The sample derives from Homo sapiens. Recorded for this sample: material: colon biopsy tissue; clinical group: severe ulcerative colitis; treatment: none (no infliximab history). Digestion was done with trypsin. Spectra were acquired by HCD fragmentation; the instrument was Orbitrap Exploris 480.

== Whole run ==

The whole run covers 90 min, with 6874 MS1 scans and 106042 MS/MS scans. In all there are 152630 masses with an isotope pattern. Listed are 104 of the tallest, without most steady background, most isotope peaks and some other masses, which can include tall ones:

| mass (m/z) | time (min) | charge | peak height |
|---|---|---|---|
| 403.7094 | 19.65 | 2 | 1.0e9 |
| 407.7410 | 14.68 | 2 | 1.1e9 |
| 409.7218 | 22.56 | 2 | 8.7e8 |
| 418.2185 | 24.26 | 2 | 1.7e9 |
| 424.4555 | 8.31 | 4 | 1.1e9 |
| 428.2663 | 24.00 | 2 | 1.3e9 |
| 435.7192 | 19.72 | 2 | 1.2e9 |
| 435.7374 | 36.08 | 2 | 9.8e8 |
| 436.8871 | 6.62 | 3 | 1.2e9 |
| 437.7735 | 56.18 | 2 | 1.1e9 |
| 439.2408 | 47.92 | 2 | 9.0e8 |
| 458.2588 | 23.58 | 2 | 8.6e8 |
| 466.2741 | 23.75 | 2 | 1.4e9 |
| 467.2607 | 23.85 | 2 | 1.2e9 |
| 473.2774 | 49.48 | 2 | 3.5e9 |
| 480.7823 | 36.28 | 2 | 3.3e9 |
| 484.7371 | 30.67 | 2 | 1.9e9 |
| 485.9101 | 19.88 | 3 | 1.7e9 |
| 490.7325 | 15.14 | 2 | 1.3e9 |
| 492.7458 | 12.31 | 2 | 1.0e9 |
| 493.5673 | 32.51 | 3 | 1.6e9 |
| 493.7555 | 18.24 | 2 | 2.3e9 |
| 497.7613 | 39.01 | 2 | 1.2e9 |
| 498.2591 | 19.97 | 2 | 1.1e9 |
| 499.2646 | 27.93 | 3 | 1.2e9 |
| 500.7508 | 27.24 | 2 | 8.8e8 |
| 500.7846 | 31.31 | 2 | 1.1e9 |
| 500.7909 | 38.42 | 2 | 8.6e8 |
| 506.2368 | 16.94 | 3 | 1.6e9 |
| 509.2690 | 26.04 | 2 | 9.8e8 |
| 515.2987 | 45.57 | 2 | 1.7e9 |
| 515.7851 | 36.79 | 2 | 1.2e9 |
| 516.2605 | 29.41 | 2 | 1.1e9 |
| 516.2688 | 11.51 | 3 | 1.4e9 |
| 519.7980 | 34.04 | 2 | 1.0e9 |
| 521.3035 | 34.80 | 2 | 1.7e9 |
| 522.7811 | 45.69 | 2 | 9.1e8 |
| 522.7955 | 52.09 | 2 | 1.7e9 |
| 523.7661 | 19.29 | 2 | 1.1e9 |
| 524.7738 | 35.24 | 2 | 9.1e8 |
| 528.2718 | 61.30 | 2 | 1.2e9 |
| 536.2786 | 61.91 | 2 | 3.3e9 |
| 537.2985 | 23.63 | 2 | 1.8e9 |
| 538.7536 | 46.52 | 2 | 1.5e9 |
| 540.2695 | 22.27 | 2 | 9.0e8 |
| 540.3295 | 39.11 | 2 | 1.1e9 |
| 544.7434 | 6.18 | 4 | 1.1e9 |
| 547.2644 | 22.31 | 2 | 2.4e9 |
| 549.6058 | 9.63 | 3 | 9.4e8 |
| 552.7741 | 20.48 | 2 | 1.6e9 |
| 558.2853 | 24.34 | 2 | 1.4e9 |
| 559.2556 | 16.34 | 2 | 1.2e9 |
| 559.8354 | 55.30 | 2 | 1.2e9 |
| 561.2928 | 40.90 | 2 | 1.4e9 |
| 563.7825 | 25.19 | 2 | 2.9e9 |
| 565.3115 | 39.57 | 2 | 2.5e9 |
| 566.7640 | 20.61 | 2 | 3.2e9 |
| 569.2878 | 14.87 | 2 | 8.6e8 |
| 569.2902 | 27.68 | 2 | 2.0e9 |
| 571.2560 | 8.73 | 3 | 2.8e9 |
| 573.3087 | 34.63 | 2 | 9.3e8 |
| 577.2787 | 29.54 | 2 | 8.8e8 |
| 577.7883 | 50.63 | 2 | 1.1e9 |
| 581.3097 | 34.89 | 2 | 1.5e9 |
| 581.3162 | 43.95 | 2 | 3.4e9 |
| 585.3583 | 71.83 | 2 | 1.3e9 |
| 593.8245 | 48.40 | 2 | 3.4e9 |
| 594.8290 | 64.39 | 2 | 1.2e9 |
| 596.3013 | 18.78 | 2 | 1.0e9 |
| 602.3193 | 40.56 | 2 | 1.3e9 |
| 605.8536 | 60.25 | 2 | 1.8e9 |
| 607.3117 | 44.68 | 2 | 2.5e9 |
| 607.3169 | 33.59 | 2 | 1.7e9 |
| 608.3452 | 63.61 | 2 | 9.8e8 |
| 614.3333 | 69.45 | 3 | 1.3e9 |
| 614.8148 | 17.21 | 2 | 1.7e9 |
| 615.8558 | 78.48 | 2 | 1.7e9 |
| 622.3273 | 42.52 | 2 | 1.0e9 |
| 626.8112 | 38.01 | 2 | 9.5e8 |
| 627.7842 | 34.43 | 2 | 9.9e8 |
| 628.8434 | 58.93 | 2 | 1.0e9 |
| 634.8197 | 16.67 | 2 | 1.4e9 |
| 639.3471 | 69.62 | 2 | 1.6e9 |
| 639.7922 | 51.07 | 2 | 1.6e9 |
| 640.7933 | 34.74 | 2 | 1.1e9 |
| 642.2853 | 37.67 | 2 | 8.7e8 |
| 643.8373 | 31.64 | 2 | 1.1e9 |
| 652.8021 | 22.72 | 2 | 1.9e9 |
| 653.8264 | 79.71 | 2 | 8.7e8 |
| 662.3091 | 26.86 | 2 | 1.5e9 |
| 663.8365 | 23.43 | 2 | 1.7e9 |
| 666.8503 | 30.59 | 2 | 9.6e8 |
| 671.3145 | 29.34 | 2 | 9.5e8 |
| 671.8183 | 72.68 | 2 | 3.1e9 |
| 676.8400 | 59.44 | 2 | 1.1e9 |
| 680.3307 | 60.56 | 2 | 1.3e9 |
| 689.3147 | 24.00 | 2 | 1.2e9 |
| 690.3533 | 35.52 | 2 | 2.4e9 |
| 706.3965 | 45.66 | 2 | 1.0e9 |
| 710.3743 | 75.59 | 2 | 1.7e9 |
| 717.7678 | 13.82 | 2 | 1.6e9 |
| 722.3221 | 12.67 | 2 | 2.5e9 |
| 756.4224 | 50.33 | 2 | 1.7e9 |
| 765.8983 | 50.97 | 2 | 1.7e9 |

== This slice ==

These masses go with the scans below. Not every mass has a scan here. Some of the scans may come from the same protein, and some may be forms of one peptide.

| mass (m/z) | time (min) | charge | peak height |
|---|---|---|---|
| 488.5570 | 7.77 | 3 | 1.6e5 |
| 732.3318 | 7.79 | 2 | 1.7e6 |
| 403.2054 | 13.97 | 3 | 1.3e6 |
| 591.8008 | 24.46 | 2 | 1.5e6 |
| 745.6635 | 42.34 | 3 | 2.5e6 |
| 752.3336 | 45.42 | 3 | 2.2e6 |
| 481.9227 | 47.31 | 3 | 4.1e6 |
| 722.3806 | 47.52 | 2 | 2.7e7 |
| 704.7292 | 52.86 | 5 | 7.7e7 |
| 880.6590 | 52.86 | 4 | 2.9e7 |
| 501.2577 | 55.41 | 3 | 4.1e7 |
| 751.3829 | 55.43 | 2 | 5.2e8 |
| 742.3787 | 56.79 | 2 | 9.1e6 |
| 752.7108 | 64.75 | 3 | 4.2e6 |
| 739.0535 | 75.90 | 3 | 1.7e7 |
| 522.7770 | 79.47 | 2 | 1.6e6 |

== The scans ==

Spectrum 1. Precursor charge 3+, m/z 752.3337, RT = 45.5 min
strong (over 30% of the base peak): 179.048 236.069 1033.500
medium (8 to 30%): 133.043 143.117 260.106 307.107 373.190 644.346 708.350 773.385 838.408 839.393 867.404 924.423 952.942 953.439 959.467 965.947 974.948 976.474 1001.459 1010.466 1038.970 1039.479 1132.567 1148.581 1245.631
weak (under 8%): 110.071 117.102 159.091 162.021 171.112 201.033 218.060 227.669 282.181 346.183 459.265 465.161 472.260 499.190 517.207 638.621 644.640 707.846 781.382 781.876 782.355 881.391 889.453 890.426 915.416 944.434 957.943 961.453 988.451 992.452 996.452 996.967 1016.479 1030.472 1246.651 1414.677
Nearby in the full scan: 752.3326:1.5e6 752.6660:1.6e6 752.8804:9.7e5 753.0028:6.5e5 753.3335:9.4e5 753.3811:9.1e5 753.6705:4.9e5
What each peak is: 179.048 = y1 +C[Carbamidomethyl] | 236.069 = y2 +G | 307.107 = y3 +A | 171.112 = b2 +GL | 1148.581 = b11 | 1414.677 = b13 +HE | 707.846 = b13++ | 781.382 = b14++ +F | 867.404 = b16++ +GD | 924.423 = b17++ +N | 974.948 = b18++ +T | 1010.466 = b19++ +A | 1038.970 = b20++ +G | 218.060 = y2-H2O | 915.416 = b17-H2O++ | 965.947 = b18-H2O++ | 1001.459 = b19-H2O++ | 1030.472 = b20-NH3++ | 143.117 = a2 | 110.071 = imm H | 133.043 = imm C(cam) | 708.350 = b13++ 13C | 1039.479 = b20++ 13C
Candidates:
1. GLTEGLHGFHVHEFGDNTAGC[Carbamidomethyl] (0.90)

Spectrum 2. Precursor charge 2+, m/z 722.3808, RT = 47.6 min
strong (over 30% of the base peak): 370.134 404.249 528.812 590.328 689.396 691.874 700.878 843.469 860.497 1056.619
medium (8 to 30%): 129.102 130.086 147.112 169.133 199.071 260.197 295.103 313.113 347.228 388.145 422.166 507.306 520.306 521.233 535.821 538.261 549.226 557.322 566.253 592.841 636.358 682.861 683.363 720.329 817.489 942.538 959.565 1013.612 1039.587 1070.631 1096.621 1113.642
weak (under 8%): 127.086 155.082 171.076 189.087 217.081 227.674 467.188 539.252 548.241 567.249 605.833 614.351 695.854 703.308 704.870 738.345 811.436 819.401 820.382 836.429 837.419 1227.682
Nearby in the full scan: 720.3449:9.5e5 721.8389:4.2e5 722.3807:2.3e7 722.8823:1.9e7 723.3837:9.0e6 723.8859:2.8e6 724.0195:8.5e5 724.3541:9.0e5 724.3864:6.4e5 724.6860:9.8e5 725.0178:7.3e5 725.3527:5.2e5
What each peak is: 147.112 = y1 +K | 260.197 = y2 +I | 347.228 = y3 +S | 404.249 = y4 +G | 590.328 = y5 +W | 689.396 = y6 +V | 860.497 = y7 +K[Carbamyl] | 959.565 = y8 +V | 1056.619 = y9 +P | 528.812 = y9++ | 1113.642 = y10 +G | 557.322 = y10++ | 1227.682 = y11 +N | 614.351 = y11++ | 217.081 = b2 +ES | 388.145 = b4 +NG | 129.102 = y1-H2O | 130.086 = y1-NH3 | 843.469 = y7-NH3 | 942.538 = y8-NH3 | 1039.587 = y9-NH3 | 1096.621 = y10-NH3 | 605.833 = y11-NH3++ | 199.071 = b2-H2O | 313.113 = b3-H2O | 370.134 = b4-H2O | 467.188 = b5-H2O | 566.253 = b6-H2O | 738.345 = b7-NH3 | 836.429 = b8-H2O | 189.087 = a2 | 127.086 = int GP-CO | 155.082 = int GP
Candidates:
1. ESNGPVK[Carbamyl]VWGSIK (0.90)

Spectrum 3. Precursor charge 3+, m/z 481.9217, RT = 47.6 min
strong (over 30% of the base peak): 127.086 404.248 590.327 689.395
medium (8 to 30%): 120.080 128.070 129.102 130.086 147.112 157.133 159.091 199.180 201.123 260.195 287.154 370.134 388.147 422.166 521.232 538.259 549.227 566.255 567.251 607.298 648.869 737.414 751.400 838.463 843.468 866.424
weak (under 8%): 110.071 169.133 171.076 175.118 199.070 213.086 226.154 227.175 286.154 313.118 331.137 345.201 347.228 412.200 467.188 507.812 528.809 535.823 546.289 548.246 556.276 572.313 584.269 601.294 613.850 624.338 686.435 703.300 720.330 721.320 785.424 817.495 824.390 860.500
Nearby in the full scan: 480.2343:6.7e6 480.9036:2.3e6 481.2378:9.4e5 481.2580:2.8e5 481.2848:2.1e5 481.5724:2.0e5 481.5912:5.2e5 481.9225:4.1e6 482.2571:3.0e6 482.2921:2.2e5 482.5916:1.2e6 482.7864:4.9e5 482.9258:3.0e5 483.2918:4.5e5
Same neutral mass as scan 2, in a different charge state and at about the same time. Shared peaks include that scan's y1, y2, y3, y4, y5, y6, y7 and y9++.
What each peak is: 147.112 = y1 +K | 260.195 = y2 +I | 347.228 = y3 +S | 404.248 = y4 +G | 590.327 = y5 +W | 689.395 = y6 +V | 345.201 = y6++ | 860.500 = y7 +K[Carbamyl] | 528.809 = y9++ +PV | 388.147 = b4 | 584.269 = b6 +PV | 129.102 = y1-H2O | 130.086 = y1-NH3 | 572.313 = y5-H2O | 287.154 = y5-NH3++ | 843.468 = y7-NH3 | 199.070 = b2-H2O | 313.118 = b3-H2O | 370.134 = b4-H2O | 467.188 = b5-H2O | 566.255 = b6-H2O | 201.123 = int SI | 286.154 = int VW | 331.137 = int WGS | 159.091 = imm W
Candidates:
1. ESNGPVK[Carbamyl]VWGSIK (0.90)

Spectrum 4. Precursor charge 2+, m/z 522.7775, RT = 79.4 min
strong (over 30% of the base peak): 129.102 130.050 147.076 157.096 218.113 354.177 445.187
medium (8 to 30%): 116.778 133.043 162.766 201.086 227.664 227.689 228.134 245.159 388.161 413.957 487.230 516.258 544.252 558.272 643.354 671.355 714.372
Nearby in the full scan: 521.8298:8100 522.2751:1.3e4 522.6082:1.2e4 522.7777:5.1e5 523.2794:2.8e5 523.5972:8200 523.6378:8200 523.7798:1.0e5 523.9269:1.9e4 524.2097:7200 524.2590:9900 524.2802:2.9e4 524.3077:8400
What each peak is: 147.076 = y1 +Q | 218.113 = y2 +A | 157.096 = b1 +[Carbamyl]-L | 228.134 = b2 +A | 388.161 = b3 +C[Carbamidomethyl] | 445.187 = b4 +G | 544.252 = b5 +V | 714.372 = b7 +IG | 130.050 = y1-NH3 | 201.086 = y2-NH3 | 129.102 = a1 | 516.258 = a5 | 133.043 = imm C(cam)
Candidates:
1. [Carbamyl]-LAC[Carbamidomethyl]GVIGIAQ (0.90)

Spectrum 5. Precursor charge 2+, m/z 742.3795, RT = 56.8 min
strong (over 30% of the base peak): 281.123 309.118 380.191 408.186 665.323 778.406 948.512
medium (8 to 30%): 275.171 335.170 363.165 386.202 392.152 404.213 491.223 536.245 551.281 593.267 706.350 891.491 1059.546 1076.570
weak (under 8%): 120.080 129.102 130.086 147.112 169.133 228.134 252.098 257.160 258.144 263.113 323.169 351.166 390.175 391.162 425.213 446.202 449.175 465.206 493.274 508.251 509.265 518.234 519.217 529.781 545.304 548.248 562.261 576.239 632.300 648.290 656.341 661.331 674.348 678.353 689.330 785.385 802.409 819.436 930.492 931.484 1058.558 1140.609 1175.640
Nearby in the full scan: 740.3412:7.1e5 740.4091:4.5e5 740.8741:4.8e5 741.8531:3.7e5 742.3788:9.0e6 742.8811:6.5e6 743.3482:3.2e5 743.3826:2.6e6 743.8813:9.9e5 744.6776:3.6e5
What each peak is: 147.112 = y1 +K | 275.171 = y2 +Q | 404.213 = y3 +E | 551.281 = y4 +F | 665.323 = y5 +N | 778.406 = y6 +I | 891.491 = y7 +I | 948.512 = y8 +G | 1076.570 = y9 +Q | 1175.640 = y10 +V | 309.118 = b4 | 408.186 = b5 +V | 536.245 = b6 +Q | 593.267 = b7 +G | 706.350 = b8 +I | 819.436 = b9 +I | 129.102 = y1-H2O | 130.086 = y1-NH3 | 257.160 = y2-H2O | 258.144 = y2-NH3 | 386.202 = y3-H2O | 648.290 = y5-NH3 | 931.484 = y8-NH3 | 1058.558 = y9-H2O | 1059.546 = y9-NH3 | 529.781 = y9-H2O++ | 390.175 = b5-H2O | 518.234 = b6-H2O | 519.217 = b6-NH3 | 576.239 = b7-NH3 | 689.330 = b8-NH3 | 802.409 = b9-NH3 | 281.123 = a4 | 380.191 = a5 | 508.251 = a6 | 678.353 = a8 | 228.134 = int VQ | 252.098 = int D[Dehydrated]GP | 351.166 = int D[Dehydrated]GPV | 391.162 = int NFE | 120.080 = imm F
Candidates:
1. GD[Dehydrated]GPVQGIINFEQK (0.85)

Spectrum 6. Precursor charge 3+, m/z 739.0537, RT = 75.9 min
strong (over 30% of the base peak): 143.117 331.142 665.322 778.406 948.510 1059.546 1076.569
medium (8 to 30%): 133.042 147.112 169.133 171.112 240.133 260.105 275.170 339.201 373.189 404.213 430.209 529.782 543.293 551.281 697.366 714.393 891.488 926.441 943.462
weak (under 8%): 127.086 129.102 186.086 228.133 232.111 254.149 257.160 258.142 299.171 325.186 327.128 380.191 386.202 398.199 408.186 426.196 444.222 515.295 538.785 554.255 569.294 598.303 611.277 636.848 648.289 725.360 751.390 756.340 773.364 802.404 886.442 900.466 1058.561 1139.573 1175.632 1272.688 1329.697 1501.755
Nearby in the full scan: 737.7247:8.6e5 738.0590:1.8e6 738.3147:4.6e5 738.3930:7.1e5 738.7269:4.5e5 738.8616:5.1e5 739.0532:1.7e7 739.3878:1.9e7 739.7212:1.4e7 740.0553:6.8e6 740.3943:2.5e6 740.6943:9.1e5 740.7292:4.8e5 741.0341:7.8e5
Against scan 5, this peptide measures about 731.39 Da heavier. The peaks in common include that scan's y3, y4, y5, y6, y7, y8, y9 and y10. Shifted by that mass: scan 5's b5 to 1139.573 (b11 here).
What each peak is: 147.112 = y1 +K | 275.170 = y2 +Q | 404.213 = y3 +E | 551.281 = y4 +F | 665.322 = y5 +N | 778.406 = y6 +I | 891.488 = y7 +I | 948.510 = y8 +G | 1076.569 = y9 +Q | 538.785 = y9++ | 1175.632 = y10 +V | 1272.688 = y11 +P | 636.848 = y11++ | 1329.697 = y12 +G | 1501.755 = y14 +GD | 171.112 = b2 +AV | 331.142 = b3 +C[Carbamidomethyl] | 430.209 = b4 +V | 543.293 = b5 +L | 714.393 = b6 +K[Carbamyl] | 886.442 = b8 +GD | 943.462 = b9 +G | 1139.573 = b11 +PV | 129.102 = y1-H2O | 257.160 = y2-H2O | 258.142 = y2-NH3 | 386.202 = y3-H2O | 1058.561 = y9-H2O | 1059.546 = y9-NH3 | 529.782 = y9-H2O++ | 697.366 = b6-NH3 | 926.441 = b9-NH3 | 143.117 = a2 | 515.295 = a5 | 186.086 = int QG | 228.133 = int VQ | 232.111 = int VC[Carbamidomethyl]-CO | 254.149 = int GPV | 260.105 = int VC[Carbamidomethyl] | 299.171 = int QGI | 325.186 = int PVQ | 327.128 = int GDGP | 373.189 = int C[Carbamidomethyl]VL | 133.042 = imm C(cam)
Candidates:
1. AVC[Carbamidomethyl]VLK[Carbamyl]GDGPVQGIINFEQK (0.90)

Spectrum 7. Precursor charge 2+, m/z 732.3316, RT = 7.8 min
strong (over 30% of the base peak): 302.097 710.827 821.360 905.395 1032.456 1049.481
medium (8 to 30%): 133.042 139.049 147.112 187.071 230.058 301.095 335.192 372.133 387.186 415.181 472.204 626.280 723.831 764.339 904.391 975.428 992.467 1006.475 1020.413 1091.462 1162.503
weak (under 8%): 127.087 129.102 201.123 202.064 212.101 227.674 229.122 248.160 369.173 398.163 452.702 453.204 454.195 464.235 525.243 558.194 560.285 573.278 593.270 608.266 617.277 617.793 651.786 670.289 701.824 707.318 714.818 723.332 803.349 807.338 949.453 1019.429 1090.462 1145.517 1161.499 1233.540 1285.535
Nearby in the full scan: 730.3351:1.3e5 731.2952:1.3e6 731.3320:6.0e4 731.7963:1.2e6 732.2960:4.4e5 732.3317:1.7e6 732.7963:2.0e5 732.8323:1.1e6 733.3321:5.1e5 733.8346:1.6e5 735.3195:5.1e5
What each peak is: 147.112 = y1 +K | 248.160 = y2 +T | 335.192 = y3 +S | 464.235 = y4 +E | 593.270 = y5 +E | 707.318 = y6 +N | 764.339 = y7 +G | 821.360 = y8 +G | 992.467 = y9 +K[Carbamyl] | 1049.481 = y10 +G | 525.243 = y10++ | 187.071 = b2 +AD | 302.097 = b3 +D | 415.181 = b4 +L | 472.204 = b5 +G | 129.102 = y1-H2O | 803.349 = y8-H2O | 975.428 = y9-NH3 | 1032.456 = y10-NH3 | 573.278 = y11-NH3++ | 454.195 = b5-H2O | 626.280 = b6-NH3 | 387.186 = a4 | 723.332 = precursor-H2O++
Candidates:
1. ADDLGK[Carbamyl]GGNEESTK (0.90)

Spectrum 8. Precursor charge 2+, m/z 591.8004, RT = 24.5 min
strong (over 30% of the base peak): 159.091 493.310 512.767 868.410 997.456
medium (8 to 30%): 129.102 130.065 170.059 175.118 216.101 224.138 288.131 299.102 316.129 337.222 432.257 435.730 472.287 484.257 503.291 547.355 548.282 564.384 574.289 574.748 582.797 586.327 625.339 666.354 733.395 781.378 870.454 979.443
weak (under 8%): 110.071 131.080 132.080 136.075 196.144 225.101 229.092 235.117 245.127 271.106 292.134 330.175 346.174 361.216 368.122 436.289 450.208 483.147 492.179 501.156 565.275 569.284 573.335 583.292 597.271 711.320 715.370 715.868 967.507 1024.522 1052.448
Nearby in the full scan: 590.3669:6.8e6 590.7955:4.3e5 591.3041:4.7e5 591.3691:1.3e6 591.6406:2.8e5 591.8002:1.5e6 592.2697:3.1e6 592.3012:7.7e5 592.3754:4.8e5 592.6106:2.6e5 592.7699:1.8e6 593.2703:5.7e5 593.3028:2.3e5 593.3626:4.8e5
What each peak is: 175.118 = y1 +R | 472.287 = y4 +PLS | 586.327 = y5 +N | 733.395 = y6 +F | 870.454 = y7 +H | 435.730 = y7++ | 967.507 = y8 +P | 484.257 = y8++ | 1024.522 = y9 +G | 512.767 = y9++ | 548.282 = y10++ +A | 450.208 = b5 | 597.271 = b6 +F | 711.320 = b7 +N | 245.127 = y2-NH3 | 131.080 = a2 | 569.284 = a6 | 582.797 = precursor-H2O++ | 583.292 = precursor-NH3++ | 110.071 = imm H
Candidates:
1. SAGPHFNPLSR (0.99)

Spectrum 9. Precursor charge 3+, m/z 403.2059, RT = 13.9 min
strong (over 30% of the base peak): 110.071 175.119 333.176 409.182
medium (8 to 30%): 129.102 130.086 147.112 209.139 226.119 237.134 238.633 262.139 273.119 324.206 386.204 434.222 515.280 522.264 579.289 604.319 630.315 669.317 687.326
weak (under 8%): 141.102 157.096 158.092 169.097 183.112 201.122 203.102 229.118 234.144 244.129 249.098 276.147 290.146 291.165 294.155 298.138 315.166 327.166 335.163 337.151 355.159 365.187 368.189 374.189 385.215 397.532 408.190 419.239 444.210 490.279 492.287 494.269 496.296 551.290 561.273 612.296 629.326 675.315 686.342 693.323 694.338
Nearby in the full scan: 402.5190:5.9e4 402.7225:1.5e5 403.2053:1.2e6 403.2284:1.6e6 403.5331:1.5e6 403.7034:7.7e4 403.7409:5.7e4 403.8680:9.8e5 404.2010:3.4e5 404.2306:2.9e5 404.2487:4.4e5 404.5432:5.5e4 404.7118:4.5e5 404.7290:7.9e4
What each peak is: 147.112 = y1 +K | 262.139 = y2 +D | 333.176 = y3 +A | 515.280 = y5 +VT[Dehydrated] | 629.326 = y6 +N | 315.166 = y6++ | 686.342 = y7 +G | 237.134 = b2 +HV | 294.155 = b3 +G | 409.182 = b4 +D | 522.264 = b5 +L | 579.289 = b6 +G | 290.146 = b6++ | 693.323 = b7 +N | 129.102 = y1-H2O | 130.086 = y1-NH3 | 244.129 = y2-H2O | 612.296 = y6-NH3 | 669.317 = y7-NH3 | 335.163 = y7-NH3++ | 276.147 = b3-H2O | 561.273 = b6-H2O | 675.315 = b7-H2O | 209.139 = a2 | 494.269 = a5 | 551.290 = a6 | 397.532 = precursor-NH3+++ | 157.096 = int VG | 183.112 = int VT[Dehydrated] | 201.122 = int DL-CO | 229.118 = int DL | 368.189 = int NVT[Dehydrated]A | 110.071 = imm H
Candidates:
1. HVGDLGNVT[Dehydrated]ADK (0.30)
2. HVGDLGNVTAD[Dehydrated]K (0.05)
Same sequence; the site is what is uncertain.

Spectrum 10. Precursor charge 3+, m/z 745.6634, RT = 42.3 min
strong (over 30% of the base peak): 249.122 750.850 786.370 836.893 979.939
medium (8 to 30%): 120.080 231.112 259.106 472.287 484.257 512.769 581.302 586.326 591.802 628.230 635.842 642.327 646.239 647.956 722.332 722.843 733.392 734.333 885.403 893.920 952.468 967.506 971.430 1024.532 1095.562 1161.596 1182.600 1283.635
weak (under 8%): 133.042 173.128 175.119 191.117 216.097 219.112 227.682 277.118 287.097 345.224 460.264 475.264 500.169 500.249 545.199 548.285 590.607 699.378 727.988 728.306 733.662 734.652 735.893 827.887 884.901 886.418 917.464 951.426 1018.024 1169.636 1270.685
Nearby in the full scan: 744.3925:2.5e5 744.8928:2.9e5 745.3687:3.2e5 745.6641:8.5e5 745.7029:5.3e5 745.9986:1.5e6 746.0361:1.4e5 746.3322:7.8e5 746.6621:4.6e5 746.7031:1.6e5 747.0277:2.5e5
Against scan 8, this peptide measures about 1052.38 Da heavier. Recurring here: scan 8's y4, y5, y6, y8, y8++, y9, y9++ and y10++.
What each peak is: 175.119 = y1 +R | 472.287 = y4 +PLS | 586.326 = y5 +N | 733.392 = y6 +F | 967.506 = y8 +PH | 484.257 = y8++ | 1024.532 = y9 +G | 512.769 = y9++ | 1095.562 = y10 +A | 548.285 = y10++ | 1182.600 = y11 +S | 591.802 = y11++ | 1283.635 = y12 +T | 642.327 = y12++ | 722.332 = y13++ +C[Carbamidomethyl] | 750.850 = y14++ +G | 786.370 = y15++ +A | 836.893 = y16++ +T | 893.920 = y17++ +N | 951.426 = y18++ +D | 979.939 = y19++ +G | 277.118 = b2 +EF | 827.887 = y16-H2O++ | 884.901 = y17-H2O++ | 885.403 = y17-NH3++ | 971.430 = y19-NH3++ | 259.106 = b2-H2O | 545.199 = b5-H2O | 646.239 = b6-H2O | 249.122 = a2 | 216.097 = int NT | 287.097 = int GDN | 120.080 = imm F | 133.042 = imm C(cam)
Candidates:
1. EFGDNTAGC[Carbamidomethyl]TSAGPHFNPLSR (0.99)

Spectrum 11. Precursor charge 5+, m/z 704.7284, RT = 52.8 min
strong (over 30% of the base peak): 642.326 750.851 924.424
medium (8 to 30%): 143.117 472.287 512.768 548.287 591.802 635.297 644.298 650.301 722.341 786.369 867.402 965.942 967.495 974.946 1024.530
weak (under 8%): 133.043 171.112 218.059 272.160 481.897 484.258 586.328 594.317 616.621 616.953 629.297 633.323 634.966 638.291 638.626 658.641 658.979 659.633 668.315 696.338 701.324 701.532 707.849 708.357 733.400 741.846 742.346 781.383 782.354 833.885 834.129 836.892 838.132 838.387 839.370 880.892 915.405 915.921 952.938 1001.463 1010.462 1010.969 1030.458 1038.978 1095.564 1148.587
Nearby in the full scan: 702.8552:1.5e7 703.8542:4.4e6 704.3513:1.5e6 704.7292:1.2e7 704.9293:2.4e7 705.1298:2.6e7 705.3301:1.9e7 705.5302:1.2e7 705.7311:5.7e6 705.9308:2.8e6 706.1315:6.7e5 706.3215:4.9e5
Relative to scan 1, this peptide measures about 1264.63 Da heavier. The peaks in common include scan 1's b11, b13++, b14++, b16++, b17++, b18++, b19++ and b20++.
What each peak is: 472.287 = y4 | 586.328 = y5 +N | 733.400 = y6 +F | 484.258 = y8++ +PH | 1024.530 = y9 +G | 512.768 = y9++ | 1095.564 = y10 +A | 548.287 = y10++ | 591.802 = y11++ +S | 642.326 = y12++ +T | 722.341 = y13++ +C[Carbamidomethyl] | 481.897 = y13+++ | 750.851 = y14++ +G | 786.369 = y15++ +A | 836.892 = y16++ +T | 171.112 = b2 +GL | 272.160 = b3 +T | 1148.587 = b11 | 707.849 = b13++ +HE | 781.383 = b14++ +F | 867.402 = b16++ +GD | 924.424 = b17++ +N | 616.621 = b17+++ | 974.946 = b18++ +T | 650.301 = b18+++ | 1010.462 = b19++ +A | 1038.978 = b20++ +G | 633.323 = y12-H2O++ | 741.846 = y14-H2O++ | 742.346 = y14-NH3++ | 965.942 = b18-H2O++ | 1001.463 = b19-H2O++ | 1030.458 = b20-NH3++ | 143.117 = a2 | 701.324 = precursor-NH3^5 | 218.059 = int GC[Carbamidomethyl] | 133.043 = imm C(cam) | 616.953 = b17+++ 13C | 708.357 = b13++ 13C | 1010.969 = b19++ 13C
Candidates:
1. GLTEGLHGFHVHEFGDNTAGC[Carbamidomethyl]TSAGPHFNPLSR (0.99)

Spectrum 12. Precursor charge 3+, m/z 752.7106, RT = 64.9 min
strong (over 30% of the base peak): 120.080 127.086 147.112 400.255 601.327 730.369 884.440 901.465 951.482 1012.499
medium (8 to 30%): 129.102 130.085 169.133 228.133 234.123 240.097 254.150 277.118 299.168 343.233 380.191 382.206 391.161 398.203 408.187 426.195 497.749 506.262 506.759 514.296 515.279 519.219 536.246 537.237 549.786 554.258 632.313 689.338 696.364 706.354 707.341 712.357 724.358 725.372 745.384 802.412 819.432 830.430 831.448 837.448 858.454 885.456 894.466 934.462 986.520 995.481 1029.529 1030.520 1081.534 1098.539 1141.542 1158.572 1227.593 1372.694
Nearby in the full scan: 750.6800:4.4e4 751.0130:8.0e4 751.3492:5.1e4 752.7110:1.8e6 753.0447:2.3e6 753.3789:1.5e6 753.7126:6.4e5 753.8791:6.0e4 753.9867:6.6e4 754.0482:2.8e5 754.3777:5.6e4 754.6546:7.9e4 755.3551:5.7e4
What each peak is: 147.112 = y1 +K | 343.233 = y3 +PV | 400.255 = y4 +G | 514.296 = y5 +N | 601.327 = y6 +S | 730.369 = y7 +E | 901.465 = y8 +K[Carbamyl] | 1029.529 = y9 +Q | 1158.572 = y10 +E | 426.195 = b5 | 554.258 = b6 +Q | 724.358 = b8 +GI | 837.448 = b9 +I | 951.482 = b10 +N | 1098.539 = b11 +F | 1227.593 = b12 +E | 129.102 = y1-H2O | 130.085 = y1-NH3 | 712.357 = y7-H2O | 884.440 = y8-NH3 | 1012.499 = y9-NH3 | 506.262 = y9-H2O++ | 506.759 = y9-NH3++ | 1141.542 = y10-NH3 | 408.187 = b5-H2O | 536.246 = b6-H2O | 537.237 = b6-NH3 | 706.354 = b8-H2O | 707.341 = b8-NH3 | 819.432 = b9-H2O | 934.462 = b10-NH3 | 1081.534 = b11-NH3 | 398.203 = a5 | 696.364 = a8 | 228.133 = int VQ | 254.150 = int GPV | 277.118 = int FE | 299.168 = int QGI | 382.206 = int GPVQ | 391.161 = int NFE | 519.219 = int NFEQ | 120.080 = imm F
Candidates:
1. GDGPVQGIINFEQK[Carbamyl]ESNGPVK (0.90)

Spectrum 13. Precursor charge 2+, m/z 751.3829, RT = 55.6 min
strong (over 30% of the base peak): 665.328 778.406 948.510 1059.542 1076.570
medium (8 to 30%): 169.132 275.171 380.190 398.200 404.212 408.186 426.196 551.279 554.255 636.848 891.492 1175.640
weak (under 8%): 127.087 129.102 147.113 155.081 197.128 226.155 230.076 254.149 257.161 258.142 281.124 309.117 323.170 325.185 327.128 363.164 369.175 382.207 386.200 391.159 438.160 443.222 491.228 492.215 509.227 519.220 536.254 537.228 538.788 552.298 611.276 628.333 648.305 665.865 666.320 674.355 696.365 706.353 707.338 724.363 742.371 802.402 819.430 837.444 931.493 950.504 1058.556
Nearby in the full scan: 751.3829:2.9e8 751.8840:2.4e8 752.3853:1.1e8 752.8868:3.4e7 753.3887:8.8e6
Compared with scan 5, this peptide measures about 18.01 Da heavier. Shared peaks include that scan's y3, y4, y5, y6, y7, y8, y9 and y10. Shifted by that mass: that scan's b4 to 327.128, b5 to 426.196, b6 to 554.255, b7 to 611.276, b8 to 724.363.
What each peak is: 147.113 = y1 +K | 275.171 = y2 +Q | 404.212 = y3 +E | 551.279 = y4 +F | 665.328 = y5 +N | 778.406 = y6 +I | 891.492 = y7 +I | 948.510 = y8 +G | 1076.570 = y9 +Q | 538.788 = y9++ | 1175.640 = y10 +V | 636.848 = y11++ +P | 230.076 = b3 +GDG | 327.128 = b4 +P | 426.196 = b5 +V | 554.255 = b6 +Q | 611.276 = b7 +G | 724.363 = b8 +I | 837.444 = b9 +I | 129.102 = y1-H2O | 257.161 = y2-H2O | 258.142 = y2-NH3 | 386.200 = y3-H2O | 931.493 = y8-NH3 | 1058.556 = y9-H2O | 1059.542 = y9-NH3 | 628.333 = y11-NH3++ | 309.117 = b4-H2O | 408.186 = b5-H2O | 537.228 = b6-NH3 | 706.353 = b8-H2O | 707.338 = b8-NH3 | 819.430 = b9-H2O | 398.200 = a5 | 696.365 = a8 | 742.371 = precursor-H2O++ | 127.087 = int GP-CO | 155.081 = int GP | 169.132 = int PV-CO | 197.128 = int PV | 254.149 = int GPV | 325.185 = int PVQ | 369.175 = int DGPV | 382.207 = int GPVQ | 391.159 = int NFE | 519.220 = int NFEQ
Candidates:
1. GDGPVQGIINFEQK (0.99)

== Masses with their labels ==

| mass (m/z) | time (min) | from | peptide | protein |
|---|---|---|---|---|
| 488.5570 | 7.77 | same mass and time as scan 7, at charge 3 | ADDLGK[Carbamyl]GGNEESTK | SOD1 |
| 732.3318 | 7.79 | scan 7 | ADDLGK[Carbamyl]GGNEESTK | SOD1 |
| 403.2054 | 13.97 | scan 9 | HVGDLGNVT[Dehydrated]ADK (only a guess) | SOD1, if the peptide is right |
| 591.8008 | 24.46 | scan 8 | SAGPHFNPLSR | SOD1 |
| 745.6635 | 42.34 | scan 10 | EFGDNTAGC[Carbamidomethyl]TSAGPHFNPLSR | SOD1 |
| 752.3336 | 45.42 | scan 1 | GLTEGLHGFHVHEFGDNTAGC[Carbamidomethyl] | SOD1 |
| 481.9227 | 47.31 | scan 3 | ESNGPVK[Carbamyl]VWGSIK | SOD1 |
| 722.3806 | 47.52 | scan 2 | ESNGPVK[Carbamyl]VWGSIK | SOD1 |
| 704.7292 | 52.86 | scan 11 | GLTEGLHGFHVHEFGDNTAGC[Carbamidomethyl]TSAGPHFNPLSR | SOD1 |
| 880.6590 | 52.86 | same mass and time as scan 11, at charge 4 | GLTEGLHGFHVHEFGDNTAGC[Carbamidomethyl]TSAGPHFNPLSR | SOD1 |
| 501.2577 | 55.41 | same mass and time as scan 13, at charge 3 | GDGPVQGIINFEQK | SOD1 |
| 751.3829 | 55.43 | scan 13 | GDGPVQGIINFEQK | SOD1 |
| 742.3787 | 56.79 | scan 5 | GD[Dehydrated]GPVQGIINFEQK | SOD1 |
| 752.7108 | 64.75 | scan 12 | GDGPVQGIINFEQK[Carbamyl]ESNGPVK | SOD1 |
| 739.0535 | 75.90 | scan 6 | AVC[Carbamidomethyl]VLK[Carbamyl]GDGPVQGIINFEQK | SOD1 |
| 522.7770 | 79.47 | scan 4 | [Carbamyl]-LAC[Carbamidomethyl]GVIGIAQ | SOD1 |

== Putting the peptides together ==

- Scans 1, 2, 3, 4, 5, 6, 7, 8, 10, 11, 12 and 13: 10 peptides of Superoxide dismutase [Cu-Zn] (SOD1, P00441). These scans cover residues 5-70, 124-137 and 145-154 of its 154 residues. Scan 9 may belong here too.